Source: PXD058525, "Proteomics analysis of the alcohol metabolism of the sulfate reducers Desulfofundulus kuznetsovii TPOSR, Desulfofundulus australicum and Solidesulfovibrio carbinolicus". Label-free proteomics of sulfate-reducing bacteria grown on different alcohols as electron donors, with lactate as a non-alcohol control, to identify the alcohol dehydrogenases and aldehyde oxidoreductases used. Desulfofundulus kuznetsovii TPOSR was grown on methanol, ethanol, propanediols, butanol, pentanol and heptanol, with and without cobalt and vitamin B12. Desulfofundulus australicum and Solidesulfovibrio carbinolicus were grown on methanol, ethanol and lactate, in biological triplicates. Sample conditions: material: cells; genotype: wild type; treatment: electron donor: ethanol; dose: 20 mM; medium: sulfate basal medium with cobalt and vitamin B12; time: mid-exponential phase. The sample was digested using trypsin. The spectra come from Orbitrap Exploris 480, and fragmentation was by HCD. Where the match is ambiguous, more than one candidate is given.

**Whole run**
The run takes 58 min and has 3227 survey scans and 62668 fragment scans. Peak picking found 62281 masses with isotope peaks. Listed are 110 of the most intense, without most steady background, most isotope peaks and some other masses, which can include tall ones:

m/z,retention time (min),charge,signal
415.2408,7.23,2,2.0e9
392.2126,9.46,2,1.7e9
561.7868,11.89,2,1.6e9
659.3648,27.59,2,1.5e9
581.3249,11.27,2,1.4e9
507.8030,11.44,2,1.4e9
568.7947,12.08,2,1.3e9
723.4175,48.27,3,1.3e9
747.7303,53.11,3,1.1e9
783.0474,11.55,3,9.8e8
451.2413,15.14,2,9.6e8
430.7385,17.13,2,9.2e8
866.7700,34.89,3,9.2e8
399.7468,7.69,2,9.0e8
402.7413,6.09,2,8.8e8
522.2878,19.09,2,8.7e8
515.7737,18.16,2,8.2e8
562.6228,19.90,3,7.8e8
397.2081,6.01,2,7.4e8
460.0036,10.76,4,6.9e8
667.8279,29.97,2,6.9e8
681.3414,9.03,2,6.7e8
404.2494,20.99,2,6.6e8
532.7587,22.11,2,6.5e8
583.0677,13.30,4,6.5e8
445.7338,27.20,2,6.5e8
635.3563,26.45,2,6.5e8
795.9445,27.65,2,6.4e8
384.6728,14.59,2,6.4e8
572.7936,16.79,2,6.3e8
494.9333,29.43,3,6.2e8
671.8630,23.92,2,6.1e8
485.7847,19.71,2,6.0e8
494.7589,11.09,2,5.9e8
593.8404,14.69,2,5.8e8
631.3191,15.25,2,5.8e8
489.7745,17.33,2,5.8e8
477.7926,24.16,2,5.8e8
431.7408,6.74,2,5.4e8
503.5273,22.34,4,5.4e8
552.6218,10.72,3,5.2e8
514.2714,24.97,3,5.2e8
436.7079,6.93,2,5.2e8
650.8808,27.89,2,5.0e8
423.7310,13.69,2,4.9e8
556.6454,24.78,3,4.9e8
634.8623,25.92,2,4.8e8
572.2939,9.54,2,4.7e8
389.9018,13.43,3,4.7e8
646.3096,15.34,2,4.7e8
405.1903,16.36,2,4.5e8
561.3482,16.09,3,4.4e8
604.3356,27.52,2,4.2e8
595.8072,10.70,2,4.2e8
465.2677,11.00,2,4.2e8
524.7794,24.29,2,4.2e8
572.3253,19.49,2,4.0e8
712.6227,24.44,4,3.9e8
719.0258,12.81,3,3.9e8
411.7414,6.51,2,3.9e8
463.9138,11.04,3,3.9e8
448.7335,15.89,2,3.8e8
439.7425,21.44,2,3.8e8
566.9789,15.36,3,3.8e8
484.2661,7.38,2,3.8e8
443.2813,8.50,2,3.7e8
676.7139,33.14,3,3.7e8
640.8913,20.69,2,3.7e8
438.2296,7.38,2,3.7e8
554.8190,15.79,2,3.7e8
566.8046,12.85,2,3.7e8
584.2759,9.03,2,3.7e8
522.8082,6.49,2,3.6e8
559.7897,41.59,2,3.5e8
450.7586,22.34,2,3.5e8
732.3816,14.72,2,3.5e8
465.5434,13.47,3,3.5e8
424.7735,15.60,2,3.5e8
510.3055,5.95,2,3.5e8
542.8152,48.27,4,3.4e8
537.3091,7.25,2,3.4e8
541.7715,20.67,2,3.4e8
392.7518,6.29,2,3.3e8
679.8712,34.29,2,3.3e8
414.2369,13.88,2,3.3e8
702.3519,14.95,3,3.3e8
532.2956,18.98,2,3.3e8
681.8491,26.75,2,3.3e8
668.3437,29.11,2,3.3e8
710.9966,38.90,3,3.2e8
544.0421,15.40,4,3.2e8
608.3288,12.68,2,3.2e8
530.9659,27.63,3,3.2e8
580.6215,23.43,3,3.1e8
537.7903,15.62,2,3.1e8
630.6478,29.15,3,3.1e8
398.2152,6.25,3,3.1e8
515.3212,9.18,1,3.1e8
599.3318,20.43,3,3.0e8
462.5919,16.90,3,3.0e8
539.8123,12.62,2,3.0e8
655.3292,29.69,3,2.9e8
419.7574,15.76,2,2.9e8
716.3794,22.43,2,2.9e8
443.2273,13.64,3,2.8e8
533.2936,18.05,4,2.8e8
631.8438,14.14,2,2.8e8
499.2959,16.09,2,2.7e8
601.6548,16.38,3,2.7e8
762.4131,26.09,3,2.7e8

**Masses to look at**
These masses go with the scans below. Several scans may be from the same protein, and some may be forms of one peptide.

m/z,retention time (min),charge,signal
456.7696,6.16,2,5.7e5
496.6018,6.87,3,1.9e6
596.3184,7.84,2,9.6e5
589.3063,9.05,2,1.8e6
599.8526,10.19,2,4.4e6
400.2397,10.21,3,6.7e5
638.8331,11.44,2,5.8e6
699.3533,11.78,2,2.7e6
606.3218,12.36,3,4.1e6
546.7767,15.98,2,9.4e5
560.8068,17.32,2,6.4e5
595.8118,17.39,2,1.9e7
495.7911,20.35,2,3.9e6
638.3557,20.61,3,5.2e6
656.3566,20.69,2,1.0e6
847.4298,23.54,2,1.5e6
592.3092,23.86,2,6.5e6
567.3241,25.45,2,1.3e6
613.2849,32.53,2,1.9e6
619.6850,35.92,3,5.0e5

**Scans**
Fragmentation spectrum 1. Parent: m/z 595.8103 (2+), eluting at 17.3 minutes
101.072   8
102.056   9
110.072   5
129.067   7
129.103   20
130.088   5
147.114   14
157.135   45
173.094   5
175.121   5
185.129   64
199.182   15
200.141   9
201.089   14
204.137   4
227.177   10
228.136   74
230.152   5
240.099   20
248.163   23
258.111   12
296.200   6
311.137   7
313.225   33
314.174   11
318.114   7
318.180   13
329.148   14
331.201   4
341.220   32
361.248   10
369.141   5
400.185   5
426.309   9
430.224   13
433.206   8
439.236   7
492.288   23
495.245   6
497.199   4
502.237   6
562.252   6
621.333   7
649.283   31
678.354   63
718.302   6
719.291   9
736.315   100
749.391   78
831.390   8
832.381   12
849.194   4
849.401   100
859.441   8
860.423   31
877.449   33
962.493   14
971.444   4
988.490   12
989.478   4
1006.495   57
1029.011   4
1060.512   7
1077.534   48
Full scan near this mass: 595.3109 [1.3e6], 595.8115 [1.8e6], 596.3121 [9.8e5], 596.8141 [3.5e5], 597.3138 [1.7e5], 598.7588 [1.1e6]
Peptide: IAEQAGEMLTK
Confidence: 0.99
Protein: Chemotaxis protein (C3Y92_15875, A0A4P6HT67, Solidesulfovibrio carbinolicus)
Fragment matches: 147.114 is y1 +K; 248.163 is y2 +T; 361.248 is y3 +L; 492.288 is y4 +M; 621.333 is y5 +E; 678.354 is y6 +G; 749.391 is y7 +A; 877.449 is y8 +Q; 1006.495 is y9 +E; 1077.534 is y10 +A; 185.129 is b2 +IA; 314.174 is b3 +E; 129.103 is y1-18; 130.088 is y1-17; 230.152 is y2-18; 859.441 is y8-18; 860.423 is y8-17; 430.224 is y8-18^2; 988.490 is y9-18; 989.478 is y9-17; 1060.512 is y10-17; 157.135 is a2; 129.067 is internal AG; 173.094 is internal AE-28; 201.089 is internal AE; 240.099 is internal EQ-18; 258.111 is internal EQ; 311.137 is internal AEQ-18; 318.114 is internal GEM; 329.148 is internal AEQ; 400.185 is internal AEQA; 101.072 is imm Q; 102.056 is imm E

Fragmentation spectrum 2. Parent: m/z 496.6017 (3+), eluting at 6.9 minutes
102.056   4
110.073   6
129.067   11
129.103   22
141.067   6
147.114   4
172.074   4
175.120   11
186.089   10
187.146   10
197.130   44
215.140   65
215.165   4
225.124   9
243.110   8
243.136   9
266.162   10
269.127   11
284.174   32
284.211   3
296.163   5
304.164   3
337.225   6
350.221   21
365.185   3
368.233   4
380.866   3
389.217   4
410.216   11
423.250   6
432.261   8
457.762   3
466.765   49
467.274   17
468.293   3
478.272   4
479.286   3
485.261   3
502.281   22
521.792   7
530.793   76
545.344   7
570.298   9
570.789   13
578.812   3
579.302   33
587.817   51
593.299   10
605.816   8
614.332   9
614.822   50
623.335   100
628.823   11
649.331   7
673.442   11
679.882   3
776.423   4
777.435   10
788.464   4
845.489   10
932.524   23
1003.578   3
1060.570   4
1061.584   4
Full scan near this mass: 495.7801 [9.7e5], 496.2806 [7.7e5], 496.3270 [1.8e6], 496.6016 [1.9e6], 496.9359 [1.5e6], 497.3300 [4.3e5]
Peptide: EIANGASGDKLKER
Confidence: 0.99
Protein: Chemotaxis protein (C3Y92_15875, A0A4P6HT67, Solidesulfovibrio carbinolicus)
Fragment matches: 175.120 is y1 +R; 304.164 is y2 +E; 432.261 is y3 +K; 545.344 is y4 +L; 673.442 is y5 +K; 337.225 is y5^2; 788.464 is y6 +D; 845.489 is y7 +G; 423.250 is y7^2; 932.524 is y8 +S; 466.765 is y8^2; 1003.578 is y9 +A; 502.281 is y9^2; 1060.570 is y10 +G; 530.793 is y10^2; 587.817 is y11^2 +N; 623.335 is y12^2 +A; 679.882 is y13^2 +I; 243.136 is b2 +EI; 457.762 is y8-18^2; 521.792 is y10-18^2; 578.812 is y11-18^2; 579.302 is y11-17^2; 614.332 is y12-18^2; 614.822 is y12-17^2; 225.124 is b2-18; 296.163 is b3-18; 102.056 is a1; 215.140 is a2; 129.067 is internal GA; 172.074 is internal NG; 186.089 is internal AN; 243.110 is internal ANG

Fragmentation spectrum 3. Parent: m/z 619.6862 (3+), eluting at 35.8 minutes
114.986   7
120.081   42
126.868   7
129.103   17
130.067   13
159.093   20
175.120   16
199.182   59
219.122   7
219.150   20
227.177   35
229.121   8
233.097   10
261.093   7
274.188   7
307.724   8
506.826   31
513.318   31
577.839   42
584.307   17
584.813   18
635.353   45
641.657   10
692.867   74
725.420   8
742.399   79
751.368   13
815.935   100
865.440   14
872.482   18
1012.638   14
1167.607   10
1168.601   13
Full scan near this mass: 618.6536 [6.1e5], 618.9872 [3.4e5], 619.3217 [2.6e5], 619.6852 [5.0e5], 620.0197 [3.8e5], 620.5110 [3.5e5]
Peptide: ILFVDDEPNVLSALRR
Confidence: 0.99
Protein: Two-component system response regulator (C3Y92_03255, A0A4P6HGP7, Solidesulfovibrio carbinolicus)
Fragment matches: 175.120 is y1 +R; 513.318 is y9^2; 577.839 is y10^2 +E; 635.353 is y11^2 +D; 692.867 is y12^2 +D; 742.399 is y13^2 +V; 815.935 is y14^2 +F; 872.482 is y15^2 +L; 227.177 is b2 +IL; 199.182 is a2; 120.081 is imm F

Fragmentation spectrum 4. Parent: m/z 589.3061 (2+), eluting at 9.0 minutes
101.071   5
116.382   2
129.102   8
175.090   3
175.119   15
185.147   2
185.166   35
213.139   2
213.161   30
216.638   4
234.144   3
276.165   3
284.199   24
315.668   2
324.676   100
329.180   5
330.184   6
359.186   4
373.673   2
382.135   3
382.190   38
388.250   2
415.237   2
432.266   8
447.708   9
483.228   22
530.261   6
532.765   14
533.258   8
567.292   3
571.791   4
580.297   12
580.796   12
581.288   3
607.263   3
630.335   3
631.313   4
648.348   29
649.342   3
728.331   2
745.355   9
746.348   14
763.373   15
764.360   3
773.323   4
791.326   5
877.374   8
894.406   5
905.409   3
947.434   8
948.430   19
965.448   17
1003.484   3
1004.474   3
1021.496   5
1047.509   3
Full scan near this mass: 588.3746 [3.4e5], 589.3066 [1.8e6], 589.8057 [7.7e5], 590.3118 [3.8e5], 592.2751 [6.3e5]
Peptide: no peptide assigned

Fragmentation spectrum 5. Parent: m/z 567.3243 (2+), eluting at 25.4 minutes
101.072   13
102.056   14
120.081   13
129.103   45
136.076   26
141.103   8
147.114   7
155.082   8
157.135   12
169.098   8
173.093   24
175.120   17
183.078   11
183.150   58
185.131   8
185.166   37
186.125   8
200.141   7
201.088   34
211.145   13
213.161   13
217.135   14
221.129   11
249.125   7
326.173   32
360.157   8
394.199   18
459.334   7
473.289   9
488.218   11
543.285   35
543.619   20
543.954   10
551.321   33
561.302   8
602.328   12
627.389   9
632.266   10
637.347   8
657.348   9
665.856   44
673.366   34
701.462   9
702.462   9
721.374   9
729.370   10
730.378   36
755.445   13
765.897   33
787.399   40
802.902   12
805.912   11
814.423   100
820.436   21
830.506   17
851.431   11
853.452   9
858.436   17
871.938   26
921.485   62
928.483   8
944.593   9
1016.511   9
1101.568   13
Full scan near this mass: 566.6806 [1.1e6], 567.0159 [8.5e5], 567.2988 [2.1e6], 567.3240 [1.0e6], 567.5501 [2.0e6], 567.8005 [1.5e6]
Peptide: VITFAEANIR
Confidence: 0.99
Protein: Chemotaxis protein (C3Y92_15875, A0A4P6HT67, Solidesulfovibrio carbinolicus)
Fragment matches: 175.120 is y1 +R; 473.289 is y4 +ANI; 602.328 is y5 +E; 673.366 is y6 +A; 820.436 is y7 +F; 921.485 is y8 +T; 213.161 is b2 +VI; 185.166 is a2; 102.056 is imm E; 120.081 is imm F
Probably co-isolated: VGKVTAAQIEEIAKLK (3+), giving 147.114 is y1; 459.334 is y4; 627.389 is b7; 701.462 is y6; 755.445 is b8; 830.506 is y7

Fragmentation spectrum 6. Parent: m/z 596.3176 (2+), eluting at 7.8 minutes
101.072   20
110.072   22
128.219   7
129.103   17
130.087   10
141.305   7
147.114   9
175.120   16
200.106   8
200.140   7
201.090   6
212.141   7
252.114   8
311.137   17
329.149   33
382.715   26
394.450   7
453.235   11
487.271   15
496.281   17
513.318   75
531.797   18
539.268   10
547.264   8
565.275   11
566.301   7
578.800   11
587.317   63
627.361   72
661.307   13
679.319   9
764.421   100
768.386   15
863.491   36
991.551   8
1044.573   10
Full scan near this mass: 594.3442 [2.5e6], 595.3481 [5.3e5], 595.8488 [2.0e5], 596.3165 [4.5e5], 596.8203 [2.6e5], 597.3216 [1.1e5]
Peptide: EAQVHNPGAIR
Confidence: 0.99
Protein: Two-component system response regulator (C3Y92_03255, A0A4P6HGP7, Solidesulfovibrio carbinolicus)
Fragment matches: 175.120 is y1 +R; 513.318 is y5; 627.361 is y6 +N; 764.421 is y7 +H; 382.715 is y7^2; 863.491 is y8 +V; 991.551 is y9 +Q; 496.281 is y9^2; 531.797 is y10^2 +A; 201.090 is b2 +EA; 329.149 is b3 +Q; 565.275 is b5 +VH; 679.319 is b6 +N; 311.137 is b3-18; 547.264 is b5-18; 661.307 is b6-18; 587.317 is parent-18^2; 200.106 is internal AQ; 101.072 is imm Q; 110.072 is imm H

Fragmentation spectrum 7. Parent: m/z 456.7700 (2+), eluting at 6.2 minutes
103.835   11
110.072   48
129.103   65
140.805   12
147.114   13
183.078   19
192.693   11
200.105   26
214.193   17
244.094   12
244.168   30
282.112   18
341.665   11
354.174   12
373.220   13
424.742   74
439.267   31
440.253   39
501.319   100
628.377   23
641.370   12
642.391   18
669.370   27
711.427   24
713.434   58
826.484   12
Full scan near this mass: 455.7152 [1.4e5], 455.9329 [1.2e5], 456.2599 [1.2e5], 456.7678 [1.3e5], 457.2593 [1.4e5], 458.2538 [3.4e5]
Peptide: AQALREPK
Confidence: 0.98
Protein: Chemotaxis protein (C3Y92_15875, A0A4P6HT67, Solidesulfovibrio carbinolicus)
Fragment matches: 147.114 is y1 +K; 244.168 is y2 +P; 642.391 is y5 +LRE; 713.434 is y6 +A; 200.105 is b2 +AQ; 669.370 is b6; 129.103 is y1-18; 183.078 is b2-17

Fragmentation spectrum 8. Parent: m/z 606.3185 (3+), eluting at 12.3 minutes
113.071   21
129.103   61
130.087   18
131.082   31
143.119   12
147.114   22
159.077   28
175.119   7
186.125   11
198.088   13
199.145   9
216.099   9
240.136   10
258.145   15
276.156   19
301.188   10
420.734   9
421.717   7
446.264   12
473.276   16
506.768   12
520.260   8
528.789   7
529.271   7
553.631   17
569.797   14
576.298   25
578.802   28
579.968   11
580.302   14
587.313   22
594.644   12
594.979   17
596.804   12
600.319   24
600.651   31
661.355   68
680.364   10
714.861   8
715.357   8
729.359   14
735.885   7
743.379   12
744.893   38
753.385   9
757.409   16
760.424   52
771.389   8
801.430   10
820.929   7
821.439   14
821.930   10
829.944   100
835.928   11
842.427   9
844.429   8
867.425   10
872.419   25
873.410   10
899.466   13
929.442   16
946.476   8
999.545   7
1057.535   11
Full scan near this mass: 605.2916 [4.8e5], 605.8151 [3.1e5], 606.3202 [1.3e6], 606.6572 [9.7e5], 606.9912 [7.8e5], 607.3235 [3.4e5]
Peptide: GTGIEREEGKVSQGIEK
Confidence: 0.90
Protein: Methionine biosynthesis protein MetW (metW, A0A4P6HMF9, Solidesulfovibrio carbinolicus)
Fragment matches: 147.114 is y1 +K; 276.156 is y2 +E; 446.264 is y4 +GI; 661.355 is y6 +SQ; 760.424 is y7 +V; 473.276 is y9^2 +GK; 680.364 is y12^2 +REE; 744.893 is y13^2 +E; 801.430 is y14^2 +I; 829.944 is y15^2 +G; 553.631 is y15^3; 587.313 is y16^3 +T; 159.077 is b2 +GT; 216.099 is b3 +G; 743.379 is b7; 872.419 is b8 +E; 929.442 is b9 +G; 1057.535 is b10 +K; 529.271 is b10^2; 578.802 is b11^2 +V; 714.861 is b14^2 +SQG; 835.928 is b16^2 +IE; 129.103 is y1-18; 130.087 is y1-17; 258.145 is y2-18; 528.789 is y10-18^2; 735.885 is y13-18^2; 820.929 is y15-18^2; 821.439 is y15-17^2; 198.088 is b3-18; 520.260 is b10-18^2; 569.797 is b11-18^2; 131.082 is a2; 600.319 is parent-18^3; 600.651 is parent-17^3; 186.125 is internal GK; 715.357 is b14^2 isotope

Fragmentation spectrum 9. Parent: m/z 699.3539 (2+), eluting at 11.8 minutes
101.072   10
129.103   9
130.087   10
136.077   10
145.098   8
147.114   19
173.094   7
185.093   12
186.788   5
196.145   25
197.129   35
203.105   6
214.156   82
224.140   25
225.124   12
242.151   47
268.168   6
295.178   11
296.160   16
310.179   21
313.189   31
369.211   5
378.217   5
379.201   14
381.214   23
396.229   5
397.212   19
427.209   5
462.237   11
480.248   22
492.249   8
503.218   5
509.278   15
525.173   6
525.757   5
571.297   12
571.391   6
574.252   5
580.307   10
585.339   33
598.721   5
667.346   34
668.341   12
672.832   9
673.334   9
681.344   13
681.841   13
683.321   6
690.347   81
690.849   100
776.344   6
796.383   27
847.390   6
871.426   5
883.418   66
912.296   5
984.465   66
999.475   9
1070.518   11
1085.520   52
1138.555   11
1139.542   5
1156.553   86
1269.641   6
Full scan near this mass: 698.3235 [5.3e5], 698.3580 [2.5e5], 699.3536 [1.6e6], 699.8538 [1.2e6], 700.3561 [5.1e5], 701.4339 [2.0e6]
Peptide: QLATTSESAQAYK
Confidence: 0.99
Protein: Chemotaxis protein (C3Y92_15875, A0A4P6HT67, Solidesulfovibrio carbinolicus)
Fragment matches: 147.114 is y1 +K; 310.179 is y2 +Y; 381.214 is y3 +A; 509.278 is y4 +Q; 580.307 is y5 +A; 667.346 is y6 +S; 796.383 is y7 +E; 883.418 is y8 +S; 984.465 is y9 +T; 1085.520 is y10 +T; 1156.553 is y11 +A; 1269.641 is y12 +L; 242.151 is b2 +QL; 313.189 is b3 +A; 129.103 is y1-18; 130.087 is y1-17; 492.249 is y4-17; 1138.555 is y11-18; 1139.542 is y11-17; 224.140 is b2-18; 225.124 is b2-17; 295.178 is b3-18; 296.160 is b3-17; 396.229 is b4-18; 397.212 is b4-17; 871.426 is b9-18; 999.475 is b10-18; 1070.518 is b11-18; 101.072 is a1; 214.156 is a2; 690.347 is parent-18^2; 690.849 is parent-17^2; 145.098 is internal AT-28; 173.094 is internal AT; 185.093 is internal TT-18; 203.105 is internal TT; 136.077 is imm Y

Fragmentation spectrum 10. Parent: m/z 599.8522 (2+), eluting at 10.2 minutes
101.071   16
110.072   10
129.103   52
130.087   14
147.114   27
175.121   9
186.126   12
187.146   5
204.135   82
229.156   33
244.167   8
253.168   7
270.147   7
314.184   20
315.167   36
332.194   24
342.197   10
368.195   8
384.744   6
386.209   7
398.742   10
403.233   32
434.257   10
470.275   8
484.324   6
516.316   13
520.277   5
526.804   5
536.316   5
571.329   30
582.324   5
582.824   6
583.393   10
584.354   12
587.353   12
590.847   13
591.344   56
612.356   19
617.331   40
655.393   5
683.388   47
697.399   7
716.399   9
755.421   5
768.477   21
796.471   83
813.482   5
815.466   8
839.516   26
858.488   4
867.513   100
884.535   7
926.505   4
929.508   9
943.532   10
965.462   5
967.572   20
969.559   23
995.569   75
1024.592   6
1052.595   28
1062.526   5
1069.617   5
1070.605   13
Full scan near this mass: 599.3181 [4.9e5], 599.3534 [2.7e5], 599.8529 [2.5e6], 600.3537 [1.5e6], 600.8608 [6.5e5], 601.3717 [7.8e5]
Peptide: LRENVALAQGK
Confidence: 0.99
Protein: Chemotaxis protein (C3Y92_15875, A0A4P6HT67, Solidesulfovibrio carbinolicus)
Fragment matches: 147.114 is y1 +K; 204.135 is y2 +G; 332.194 is y3 +Q; 403.233 is y4 +A; 516.316 is y5 +L; 587.353 is y6 +A; 929.508 is y9 +ENV; 612.356 is b5; 683.388 is b6 +A; 342.197 is b6^2; 796.471 is b7 +L; 398.742 is b7^2; 867.513 is b8 +A; 434.257 is b8^2; 995.569 is b9 +Q; 1052.595 is b10 +G; 526.804 is b10^2; 129.103 is y1-18; 130.087 is y1-17; 186.126 is y2-18; 314.184 is y3-18; 315.167 is y3-17; 386.209 is y4-17; 253.168 is b2-17; 584.354 is a5; 655.393 is a6; 768.477 is a7; 839.516 is a8; 967.572 is a9; 1024.592 is a10; 590.847 is parent-18^2; 591.344 is parent-17^2; 101.071 is imm Q
Probably co-isolated: KKQVVPPFEK (2+), giving 484.324 is b4; 520.277 is y4; 583.393 is b5; 617.331 is y5; 716.399 is y6; 815.466 is y7; 943.532 is y8

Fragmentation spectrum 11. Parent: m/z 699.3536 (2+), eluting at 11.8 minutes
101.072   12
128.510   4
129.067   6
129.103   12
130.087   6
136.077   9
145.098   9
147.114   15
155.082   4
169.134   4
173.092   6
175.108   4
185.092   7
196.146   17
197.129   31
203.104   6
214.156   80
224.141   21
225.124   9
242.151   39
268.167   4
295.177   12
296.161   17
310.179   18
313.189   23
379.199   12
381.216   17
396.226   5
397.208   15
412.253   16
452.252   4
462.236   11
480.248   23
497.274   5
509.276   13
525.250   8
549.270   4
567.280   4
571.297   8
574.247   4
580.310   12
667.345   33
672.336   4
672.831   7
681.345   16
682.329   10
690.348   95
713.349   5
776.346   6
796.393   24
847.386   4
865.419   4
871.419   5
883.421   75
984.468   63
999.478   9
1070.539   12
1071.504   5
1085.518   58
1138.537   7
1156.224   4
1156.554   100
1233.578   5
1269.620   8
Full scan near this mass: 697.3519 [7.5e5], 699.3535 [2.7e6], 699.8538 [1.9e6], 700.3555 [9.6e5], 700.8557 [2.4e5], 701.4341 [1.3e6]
Same precursor as scan 9 and at about the same time. Shared peaks include that scan's y4, y5, y6, y7, y8, y9, y10 and y11.
Peptide: QLATTSESAQAYK
Confidence: 0.99
Protein: Chemotaxis protein (C3Y92_15875, A0A4P6HT67, Solidesulfovibrio carbinolicus)
Fragment matches: 147.114 is y1 +K; 310.179 is y2 +Y; 381.216 is y3 +A; 509.276 is y4 +Q; 580.310 is y5 +A; 667.345 is y6 +S; 796.393 is y7 +E; 883.421 is y8 +S; 984.468 is y9 +T; 1085.518 is y10 +T; 1156.554 is y11 +A; 242.151 is b2 +QL; 313.189 is b3 +A; 129.103 is y1-18; 130.087 is y1-17; 1138.537 is y11-18; 224.141 is b2-18; 225.124 is b2-17; 295.177 is b3-18; 296.161 is b3-17; 396.226 is b4-18; 397.208 is b4-17; 497.274 is b5-18; 713.349 is b7-18; 871.419 is b9-18; 999.478 is b10-18; 1071.504 is b11-17; 1233.578 is b12-18; 101.072 is a1; 214.156 is a2; 690.348 is parent-18^2; 145.098 is internal AT-28; 155.082 is internal AT-18; 173.092 is internal AT; 175.108 is internal TT-28; 185.092 is internal TT-18; 203.104 is internal TT; 136.077 is imm Y

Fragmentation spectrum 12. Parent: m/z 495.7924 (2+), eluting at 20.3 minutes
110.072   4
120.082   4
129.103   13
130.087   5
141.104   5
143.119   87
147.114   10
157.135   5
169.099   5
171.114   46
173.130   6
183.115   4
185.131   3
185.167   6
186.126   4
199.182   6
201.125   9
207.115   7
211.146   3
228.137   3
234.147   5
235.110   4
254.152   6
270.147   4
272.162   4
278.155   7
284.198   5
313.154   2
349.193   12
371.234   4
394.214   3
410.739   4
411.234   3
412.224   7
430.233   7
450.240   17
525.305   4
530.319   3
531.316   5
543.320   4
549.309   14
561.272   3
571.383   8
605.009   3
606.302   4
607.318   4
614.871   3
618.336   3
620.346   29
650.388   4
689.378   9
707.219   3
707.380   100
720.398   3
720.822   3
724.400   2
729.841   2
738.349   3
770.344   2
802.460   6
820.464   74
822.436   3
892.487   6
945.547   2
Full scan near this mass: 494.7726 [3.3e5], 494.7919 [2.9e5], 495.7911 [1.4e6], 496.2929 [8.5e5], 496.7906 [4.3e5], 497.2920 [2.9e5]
Peptide: AVISAVTAMK
Confidence: 0.90
Protein: Chemotaxis protein (C3Y92_15875, A0A4P6HT67, Solidesulfovibrio carbinolicus)
Fragment matches: 147.114 is y1 +K; 278.155 is y2 +M; 349.193 is y3 +A; 450.240 is y4 +T; 549.309 is y5 +V; 620.346 is y6 +A; 707.380 is y7 +S; 820.464 is y8 +I; 410.739 is y8^2; 171.114 is b2 +AV; 284.198 is b3 +I; 371.234 is b4 +S; 129.103 is y1-18; 130.087 is y1-17; 802.460 is y8-18; 143.119 is a2; 173.130 is internal IS-28; 183.115 is internal IS-18; 201.125 is internal IS; 254.152 is internal ISA-18; 272.162 is internal ISA

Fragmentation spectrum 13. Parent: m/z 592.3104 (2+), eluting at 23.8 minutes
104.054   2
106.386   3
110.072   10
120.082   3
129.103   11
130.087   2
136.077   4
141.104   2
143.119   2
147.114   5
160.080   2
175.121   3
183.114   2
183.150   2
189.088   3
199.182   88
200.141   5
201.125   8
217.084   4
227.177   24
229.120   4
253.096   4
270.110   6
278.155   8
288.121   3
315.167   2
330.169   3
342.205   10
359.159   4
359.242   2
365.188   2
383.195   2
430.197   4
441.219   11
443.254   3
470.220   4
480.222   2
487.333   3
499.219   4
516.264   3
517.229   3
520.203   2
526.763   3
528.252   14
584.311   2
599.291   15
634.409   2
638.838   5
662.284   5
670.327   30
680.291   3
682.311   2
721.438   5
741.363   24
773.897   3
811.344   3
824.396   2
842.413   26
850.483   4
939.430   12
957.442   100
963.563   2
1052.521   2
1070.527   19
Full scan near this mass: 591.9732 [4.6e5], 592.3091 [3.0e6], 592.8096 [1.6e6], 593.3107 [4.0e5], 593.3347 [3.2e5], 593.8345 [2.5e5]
Peptide: LLDTAAASYMK
Confidence: 0.99
Protein: Chemotaxis protein (C3Y92_15875, A0A4P6HT67, Solidesulfovibrio carbinolicus)
Fragment matches: 147.114 is y1 +K; 278.155 is y2 +M; 441.219 is y3 +Y; 528.252 is y4 +S; 599.291 is y5 +A; 670.327 is y6 +A; 741.363 is y7 +A; 842.413 is y8 +T; 957.442 is y9 +D; 1070.527 is y10 +L; 227.177 is b2 +LL; 342.205 is b3 +D; 443.254 is b4 +T; 129.103 is y1-18; 130.087 is y1-17; 824.396 is y8-18; 939.430 is y9-18; 470.220 is y9-18^2; 1052.521 is y10-18; 526.763 is y10-18^2; 199.182 is a2; 189.088 is internal DT-28; 201.125 is internal LD-28; 217.084 is internal DT; 229.120 is internal LD; 270.110 is internal DTA-18; 288.121 is internal DTA; 315.167 is internal TAAA; 330.169 is internal LDT; 359.159 is internal DTAA; 104.054 is imm M; 136.077 is imm Y

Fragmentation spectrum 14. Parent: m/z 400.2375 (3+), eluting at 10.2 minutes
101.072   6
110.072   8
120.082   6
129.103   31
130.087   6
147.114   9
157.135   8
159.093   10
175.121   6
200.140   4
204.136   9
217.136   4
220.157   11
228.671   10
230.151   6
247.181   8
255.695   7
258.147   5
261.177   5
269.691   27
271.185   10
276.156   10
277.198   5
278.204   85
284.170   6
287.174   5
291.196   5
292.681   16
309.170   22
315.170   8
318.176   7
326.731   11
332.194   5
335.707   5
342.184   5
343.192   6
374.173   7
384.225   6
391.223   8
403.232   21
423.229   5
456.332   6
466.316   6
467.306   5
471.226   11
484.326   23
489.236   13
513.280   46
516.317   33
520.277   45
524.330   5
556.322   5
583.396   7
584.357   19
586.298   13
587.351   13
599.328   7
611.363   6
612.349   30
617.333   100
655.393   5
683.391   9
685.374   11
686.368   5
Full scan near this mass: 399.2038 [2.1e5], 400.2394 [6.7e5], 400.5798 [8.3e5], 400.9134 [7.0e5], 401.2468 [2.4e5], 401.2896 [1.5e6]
Same neutral mass as scan 10, at another charge and at about the same time. Recurring here: that scan's b5, b6, y1, y2, y3, y4, y5 and y6.
Peptide: LRENVALAQGK
Confidence: 0.99
Protein: Chemotaxis protein (C3Y92_15875, A0A4P6HT67, Solidesulfovibrio carbinolicus)
Fragment matches: 147.114 is y1 +K; 204.136 is y2 +G; 332.194 is y3 +Q; 403.232 is y4 +A; 516.317 is y5 +L; 587.351 is y6 +A; 513.280 is b4; 612.349 is b5 +V; 683.391 is b6 +A; 129.103 is y1-18; 130.087 is y1-17; 315.170 is y3-17; 584.357 is a5; 655.393 is a6; 384.225 is internal ALAQ; 101.072 is imm Q
Probably co-isolated: KKQVVPPFEK (3+), giving 276.156 is y2; 423.229 is y3; 484.326 is b4; 520.277 is y4; 583.396 is b5; 617.333 is y5

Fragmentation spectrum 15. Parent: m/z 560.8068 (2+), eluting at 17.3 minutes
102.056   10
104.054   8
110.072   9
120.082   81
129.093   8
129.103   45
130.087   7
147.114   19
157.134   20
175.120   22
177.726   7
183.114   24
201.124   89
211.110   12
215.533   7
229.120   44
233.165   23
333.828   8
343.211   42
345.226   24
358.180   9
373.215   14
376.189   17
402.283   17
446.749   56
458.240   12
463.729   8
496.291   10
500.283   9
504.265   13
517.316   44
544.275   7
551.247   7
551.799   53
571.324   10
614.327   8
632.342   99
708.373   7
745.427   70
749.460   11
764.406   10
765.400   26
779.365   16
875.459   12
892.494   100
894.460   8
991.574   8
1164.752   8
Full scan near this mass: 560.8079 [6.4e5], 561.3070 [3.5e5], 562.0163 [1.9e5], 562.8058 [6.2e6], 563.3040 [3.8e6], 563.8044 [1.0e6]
Peptide: EVFLDDRVK
Confidence: 0.99
Protein: Two-component system response regulator (C3Y92_03255, A0A4P6HGP7, Solidesulfovibrio carbinolicus)
Fragment matches: 147.114 is y1 +K; 402.283 is y3 +RV; 517.316 is y4 +D; 632.342 is y5 +D; 745.427 is y6 +L; 373.215 is y6^2; 892.494 is y7 +F; 446.749 is y7^2; 991.574 is y8 +V; 496.291 is y8^2; 229.120 is b2 +EV; 376.189 is b3 +F; 129.103 is y1-18; 130.087 is y1-17; 500.283 is y4-17; 614.327 is y5-18; 875.459 is y7-17; 211.110 is b2-18; 358.180 is b3-18; 102.056 is a1; 201.124 is a2; 551.799 is parent-18^2; 120.082 is imm F

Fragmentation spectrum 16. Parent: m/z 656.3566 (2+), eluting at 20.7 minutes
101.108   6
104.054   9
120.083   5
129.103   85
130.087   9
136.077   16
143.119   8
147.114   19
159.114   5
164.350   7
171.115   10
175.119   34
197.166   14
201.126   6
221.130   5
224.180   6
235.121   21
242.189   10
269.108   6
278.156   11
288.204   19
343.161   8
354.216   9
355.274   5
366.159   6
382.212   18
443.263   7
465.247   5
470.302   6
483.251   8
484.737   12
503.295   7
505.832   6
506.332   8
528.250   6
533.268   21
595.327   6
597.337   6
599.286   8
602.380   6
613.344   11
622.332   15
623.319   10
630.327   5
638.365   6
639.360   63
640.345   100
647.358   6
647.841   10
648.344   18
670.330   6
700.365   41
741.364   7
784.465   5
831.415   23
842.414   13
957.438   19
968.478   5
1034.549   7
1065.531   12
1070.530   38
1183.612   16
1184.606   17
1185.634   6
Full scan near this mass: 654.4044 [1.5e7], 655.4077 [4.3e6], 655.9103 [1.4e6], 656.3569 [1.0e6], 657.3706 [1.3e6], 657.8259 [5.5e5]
Compared with scan 13, the neutral mass is about 128.09 Da heavier. Recurring here: that scan's y2, y4, y5, y6, y7, y8, y9 and y10. Shifted by that mass: that scan's b2 to 355.274 (b3 here), b3 to 470.302 (b4 here).
Peptide: KLLDTAAASYMK
Confidence: 0.99
Protein: Chemotaxis protein (C3Y92_15875, A0A4P6HT67, Solidesulfovibrio carbinolicus)
Fragment matches: 147.114 is y1 +K; 278.156 is y2 +M; 528.250 is y4 +SY; 599.286 is y5 +A; 670.330 is y6 +A; 741.364 is y7 +A; 842.414 is y8 +T; 957.438 is y9 +D; 1070.530 is y10 +L; 1183.612 is y11 +L; 242.189 is b2 +KL; 355.274 is b3 +L; 470.302 is b4 +D; 784.465 is b8; 1034.549 is b10 +SY; 129.103 is y1-18; 130.087 is y1-17; 224.180 is b2-18; 101.108 is a1; 647.358 is parent-18^2; 647.841 is parent-17^2; 104.054 is imm M; 136.077 is imm Y; 1184.606 is y11 isotope

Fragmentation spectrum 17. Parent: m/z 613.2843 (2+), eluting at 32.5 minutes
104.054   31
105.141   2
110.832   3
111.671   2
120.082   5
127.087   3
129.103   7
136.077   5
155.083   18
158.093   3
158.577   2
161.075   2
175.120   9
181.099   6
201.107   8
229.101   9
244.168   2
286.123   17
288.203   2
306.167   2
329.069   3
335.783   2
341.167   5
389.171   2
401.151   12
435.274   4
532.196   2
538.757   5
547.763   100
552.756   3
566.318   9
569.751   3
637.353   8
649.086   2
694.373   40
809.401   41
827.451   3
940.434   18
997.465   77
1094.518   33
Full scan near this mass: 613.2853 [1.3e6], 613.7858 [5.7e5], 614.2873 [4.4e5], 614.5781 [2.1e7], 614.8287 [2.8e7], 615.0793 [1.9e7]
Peptide: MPGMDGAMFLR
Confidence: 0.99
Protein: Two-component system response regulator (C3Y92_03255, A0A4P6HGP7, Solidesulfovibrio carbinolicus)
Fragment matches: 175.120 is y1 +R; 288.203 is y2 +L; 435.274 is y3 +F; 566.318 is y4 +M; 637.353 is y5 +A; 694.373 is y6 +G; 809.401 is y7 +D; 940.434 is y8 +M; 997.465 is y9 +G; 1094.518 is y10 +P; 547.763 is y10^2; 229.101 is b2 +MP; 286.123 is b3 +G; 532.196 is b5 +MD; 158.093 is y1-17; 538.757 is y10-18^2; 201.107 is a2; 127.087 is internal PG-28; 155.083 is internal PG; 401.151 is internal PGMD; 104.054 is imm M; 120.082 is imm F

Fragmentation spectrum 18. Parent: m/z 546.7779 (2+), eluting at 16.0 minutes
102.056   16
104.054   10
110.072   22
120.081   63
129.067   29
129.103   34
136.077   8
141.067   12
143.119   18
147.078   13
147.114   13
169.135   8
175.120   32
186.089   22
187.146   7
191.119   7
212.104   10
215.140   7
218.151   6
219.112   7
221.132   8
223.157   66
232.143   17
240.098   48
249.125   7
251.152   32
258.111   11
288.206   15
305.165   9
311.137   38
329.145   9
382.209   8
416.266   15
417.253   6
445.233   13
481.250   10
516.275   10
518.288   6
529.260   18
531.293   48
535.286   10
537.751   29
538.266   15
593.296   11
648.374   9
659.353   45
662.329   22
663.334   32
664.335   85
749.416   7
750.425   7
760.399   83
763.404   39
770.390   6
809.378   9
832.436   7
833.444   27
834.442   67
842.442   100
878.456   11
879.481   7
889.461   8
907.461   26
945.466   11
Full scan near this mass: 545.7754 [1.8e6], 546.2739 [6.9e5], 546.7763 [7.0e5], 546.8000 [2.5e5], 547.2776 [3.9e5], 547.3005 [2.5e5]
Peptide: GGAFTQDQLR
Confidence: 0.99
Protein: Phosphohydrolase (C3Y92_15160, A0A4P6HN58, Solidesulfovibrio carbinolicus)
Fragment matches: 175.120 is y1 +R; 288.206 is y2 +L; 416.266 is y3 +Q; 531.293 is y4 +D; 659.353 is y5 +Q; 760.399 is y6 +T; 907.461 is y7 +F; 186.089 is b3 +GGA; 889.461 is y7-18; 445.233 is y7-18^2; 481.250 is y8-17^2; 538.266 is parent-17^2; 120.081 is imm F

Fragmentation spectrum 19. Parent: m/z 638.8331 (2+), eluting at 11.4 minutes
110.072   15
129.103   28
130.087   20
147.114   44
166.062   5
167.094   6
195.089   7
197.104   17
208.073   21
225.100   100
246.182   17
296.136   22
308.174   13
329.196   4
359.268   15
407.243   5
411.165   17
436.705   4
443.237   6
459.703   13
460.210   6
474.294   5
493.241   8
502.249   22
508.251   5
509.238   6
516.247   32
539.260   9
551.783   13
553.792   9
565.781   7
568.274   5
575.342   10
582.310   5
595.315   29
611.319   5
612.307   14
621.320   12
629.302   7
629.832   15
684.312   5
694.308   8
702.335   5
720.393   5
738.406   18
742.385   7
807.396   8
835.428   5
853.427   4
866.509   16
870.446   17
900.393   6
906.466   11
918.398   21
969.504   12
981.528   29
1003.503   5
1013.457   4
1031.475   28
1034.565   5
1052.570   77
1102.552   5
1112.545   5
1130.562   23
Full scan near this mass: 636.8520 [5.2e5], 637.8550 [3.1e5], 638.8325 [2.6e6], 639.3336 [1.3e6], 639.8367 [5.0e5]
Peptide: SHADKYTDLVK
Confidence: 0.99
Protein: Chemotaxis protein (C3Y92_15875, A0A4P6HT67, Solidesulfovibrio carbinolicus)
Fragment matches: 147.114 is y1 +K; 246.182 is y2 +V; 359.268 is y3 +L; 474.294 is y4 +D; 575.342 is y5 +T; 738.406 is y6 +Y; 866.509 is y7 +K; 981.528 is y8 +D; 1052.570 is y9 +A; 595.315 is y10^2 +H; 225.100 is b2 +SH; 296.136 is b3 +A; 411.165 is b4 +D; 539.260 is b5 +K; 918.398 is b8 +YTD; 459.703 is b8^2; 1031.475 is b9 +L; 516.247 is b9^2; 1130.562 is b10 +V; 565.781 is b10^2; 129.103 is y1-18; 130.087 is y1-17; 720.393 is y6-18; 1034.565 is y9-18; 684.312 is b6-18; 900.393 is b8-18; 1112.545 is b10-18; 197.104 is a2; 1102.552 is a10; 629.832 is parent-18^2; 110.072 is imm H

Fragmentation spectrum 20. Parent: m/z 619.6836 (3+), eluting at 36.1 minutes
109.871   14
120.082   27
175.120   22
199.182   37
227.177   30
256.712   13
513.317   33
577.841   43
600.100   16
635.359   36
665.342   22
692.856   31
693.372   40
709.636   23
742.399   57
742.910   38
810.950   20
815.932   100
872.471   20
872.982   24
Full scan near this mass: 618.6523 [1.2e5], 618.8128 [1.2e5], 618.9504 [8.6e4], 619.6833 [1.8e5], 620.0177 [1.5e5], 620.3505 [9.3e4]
Same precursor as scan 3 and at about the same time. Recurring here: that scan's y1, y9^2, y10^2, y11^2, y12^2, y13^2, y14^2 and y15^2.
Peptide: ILFVDDEPNVLSALRR
Confidence: 0.99
Protein: Two-component system response regulator (C3Y92_03255, A0A4P6HGP7, Solidesulfovibrio carbinolicus)
Fragment matches: 175.120 is y1 +R; 513.317 is y9^2; 577.841 is y10^2 +E; 635.359 is y11^2 +D; 692.856 is y12^2 +D; 742.399 is y13^2 +V; 815.932 is y14^2 +F; 872.471 is y15^2 +L; 227.177 is b2 +IL; 199.182 is a2; 120.082 is imm F

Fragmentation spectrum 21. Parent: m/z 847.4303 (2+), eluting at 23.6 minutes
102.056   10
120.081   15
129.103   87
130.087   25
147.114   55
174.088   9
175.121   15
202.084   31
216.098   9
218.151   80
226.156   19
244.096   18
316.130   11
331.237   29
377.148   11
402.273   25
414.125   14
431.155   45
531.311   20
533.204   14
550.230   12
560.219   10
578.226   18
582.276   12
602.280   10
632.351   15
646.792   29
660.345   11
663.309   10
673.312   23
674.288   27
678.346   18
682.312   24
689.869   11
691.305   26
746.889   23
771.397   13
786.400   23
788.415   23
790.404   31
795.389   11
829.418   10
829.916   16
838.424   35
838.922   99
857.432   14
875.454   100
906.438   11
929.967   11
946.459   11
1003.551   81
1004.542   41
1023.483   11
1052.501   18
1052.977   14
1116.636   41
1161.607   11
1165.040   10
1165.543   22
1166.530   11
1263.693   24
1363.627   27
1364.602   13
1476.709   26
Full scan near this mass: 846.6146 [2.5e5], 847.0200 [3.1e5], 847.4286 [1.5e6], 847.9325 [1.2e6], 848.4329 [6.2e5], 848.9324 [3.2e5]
Peptide: NSNDFLKSQEEALAK
Confidence: 0.99
Protein: Chemotaxis protein (C3Y92_15875, A0A4P6HT67, Solidesulfovibrio carbinolicus)
Fragment matches: 147.114 is y1 +K; 218.151 is y2 +A; 331.237 is y3 +L; 402.273 is y4 +A; 531.311 is y5 +E; 660.345 is y6 +E; 788.415 is y7 +Q; 875.454 is y8 +S; 1003.551 is y9 +K; 1116.636 is y10 +L; 1263.693 is y11 +F; 632.351 is y11^2; 689.869 is y12^2 +D; 746.889 is y13^2 +N; 790.404 is y14^2 +S; 202.084 is b2 +NS; 316.130 is b3 +N; 431.155 is b4 +D; 578.226 is b5 +F; 691.305 is b6 +L; 906.438 is b8 +KS; 582.276 is b10^2 +QE; 646.792 is b11^2 +E; 1363.627 is b12 +A; 682.312 is b12^2; 1476.709 is b13 +L; 129.103 is y1-18; 130.087 is y1-17; 771.397 is y7-17; 857.432 is y8-18; 414.125 is b4-17; 560.219 is b5-18; 674.288 is b6-17; 673.312 is b12-18^2; 174.088 is a2; 550.230 is a5; 663.309 is a6; 838.424 is parent-18^2; 838.922 is parent-17^2; 216.098 is internal SQ; 377.148 is internal NDF; 102.056 is imm E; 120.081 is imm F

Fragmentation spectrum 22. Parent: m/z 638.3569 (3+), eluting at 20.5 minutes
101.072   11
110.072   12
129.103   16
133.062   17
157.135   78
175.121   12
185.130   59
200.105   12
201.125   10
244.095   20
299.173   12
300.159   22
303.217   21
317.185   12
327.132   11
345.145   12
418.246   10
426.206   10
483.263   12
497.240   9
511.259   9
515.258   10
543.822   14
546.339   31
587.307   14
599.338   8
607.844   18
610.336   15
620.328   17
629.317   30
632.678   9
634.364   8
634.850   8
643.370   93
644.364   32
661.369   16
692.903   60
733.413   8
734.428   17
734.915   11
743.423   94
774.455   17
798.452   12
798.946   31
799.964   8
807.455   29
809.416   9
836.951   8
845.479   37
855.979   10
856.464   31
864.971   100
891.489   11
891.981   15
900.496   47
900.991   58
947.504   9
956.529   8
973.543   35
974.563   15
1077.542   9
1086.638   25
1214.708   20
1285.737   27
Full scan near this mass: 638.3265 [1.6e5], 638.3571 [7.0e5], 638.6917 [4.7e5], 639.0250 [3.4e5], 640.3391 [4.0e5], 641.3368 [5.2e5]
Peptide: LADQTVAQIQALDKDRK
Confidence: 0.99
Protein: Chemotaxis protein (C3Y92_15875, A0A4P6HT67, Solidesulfovibrio carbinolicus)
Fragment matches: 303.217 is y2 +RK; 418.246 is y3 +D; 546.339 is y4 +K; 661.369 is y5 +D; 774.455 is y6 +L; 845.479 is y7 +A; 973.543 is y8 +Q; 1086.638 is y9 +I; 543.822 is y9^2; 1214.708 is y10 +Q; 607.844 is y10^2; 1285.737 is y11 +A; 643.370 is y11^2; 692.903 is y12^2 +V; 743.423 is y13^2 +T; 807.455 is y14^2 +Q; 864.971 is y15^2 +D; 900.496 is y16^2 +A; 185.130 is b2 +LA; 300.159 is b3 +D; 129.103 is y1-18; 956.529 is y8-17; 599.338 is y10-17^2; 634.364 is y11-18^2; 634.850 is y11-17^2; 734.428 is y13-18^2; 734.915 is y13-17^2; 798.452 is y14-18^2; 798.946 is y14-17^2; 855.979 is y15-18^2; 856.464 is y15-17^2; 891.489 is y16-18^2; 891.981 is y16-17^2; 511.259 is b5-18; 610.336 is b6-18; 809.416 is b8-18; 157.135 is a2; 632.678 is parent-17^3; 200.105 is internal AQ; 201.125 is internal TV; 244.095 is internal DQ; 299.173 is internal VAQ; 327.132 is internal DQT-18; 345.145 is internal DQT; 515.258 is internal DKDR; 101.072 is imm Q; 900.991 is y16^2 isotope

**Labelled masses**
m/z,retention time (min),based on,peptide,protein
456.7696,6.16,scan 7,AQALREPK,Chemotaxis protein (A0A4P6HT67)
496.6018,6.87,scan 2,EIANGASGDKLKER,Chemotaxis protein (A0A4P6HT67)
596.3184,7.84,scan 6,EAQVHNPGAIR,Two-component system response regulator (A0A4P6HGP7)
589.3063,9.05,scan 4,unlabelled,-
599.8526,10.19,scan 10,LRENVALAQGK,Chemotaxis protein (A0A4P6HT67)
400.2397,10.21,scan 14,LRENVALAQGK,Chemotaxis protein (A0A4P6HT67)
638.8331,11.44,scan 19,SHADKYTDLVK,Chemotaxis protein (A0A4P6HT67)
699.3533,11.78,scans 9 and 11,QLATTSESAQAYK,Chemotaxis protein (A0A4P6HT67)
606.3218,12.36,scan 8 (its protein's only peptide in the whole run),GTGIEREEGKVSQGIEK,metW (rests on one peptide)
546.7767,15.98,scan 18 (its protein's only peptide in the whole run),GGAFTQDQLR,Phosphohydrolase (A0A4P6HN58) (rests on one peptide)
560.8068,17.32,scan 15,EVFLDDRVK,Two-component system response regulator (A0A4P6HGP7)
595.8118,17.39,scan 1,IAEQAGEMLTK,Chemotaxis protein (A0A4P6HT67)
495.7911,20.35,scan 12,AVISAVTAMK,Chemotaxis protein (A0A4P6HT67)
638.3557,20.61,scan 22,LADQTVAQIQALDKDRK,Chemotaxis protein (A0A4P6HT67)
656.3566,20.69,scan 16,KLLDTAAASYMK,Chemotaxis protein (A0A4P6HT67)
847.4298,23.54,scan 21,NSNDFLKSQEEALAK,Chemotaxis protein (A0A4P6HT67)
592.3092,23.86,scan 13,LLDTAAASYMK,Chemotaxis protein (A0A4P6HT67)
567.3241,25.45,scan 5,VITFAEANIR,Chemotaxis protein (A0A4P6HT67)
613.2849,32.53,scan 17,MPGMDGAMFLR,Two-component system response regulator (A0A4P6HGP7)
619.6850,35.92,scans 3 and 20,ILFVDDEPNVLSALRR,Two-component system response regulator (A0A4P6HGP7)

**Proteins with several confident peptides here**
- Scans 1, 2, 5, 7, 9, 10, 11, 12, 13, 14, 16, 19, 21 and 22: 12 peptides of Chemotaxis protein (C3Y92_15875, A0A4P6HT67, Solidesulfovibrio carbinolicus). These scans cover residues 98-119, 126-182, 206-213, 234-256, 463-472 and 540-550 of its 669 residues.
- Scans 3, 6, 15, 17 and 20: 4 peptides of Two-component system response regulator (C3Y92_03255, A0A4P6HGP7, Solidesulfovibrio carbinolicus). These scans cover residues 5-20, 58-79 and 123-131 of its 406 residues.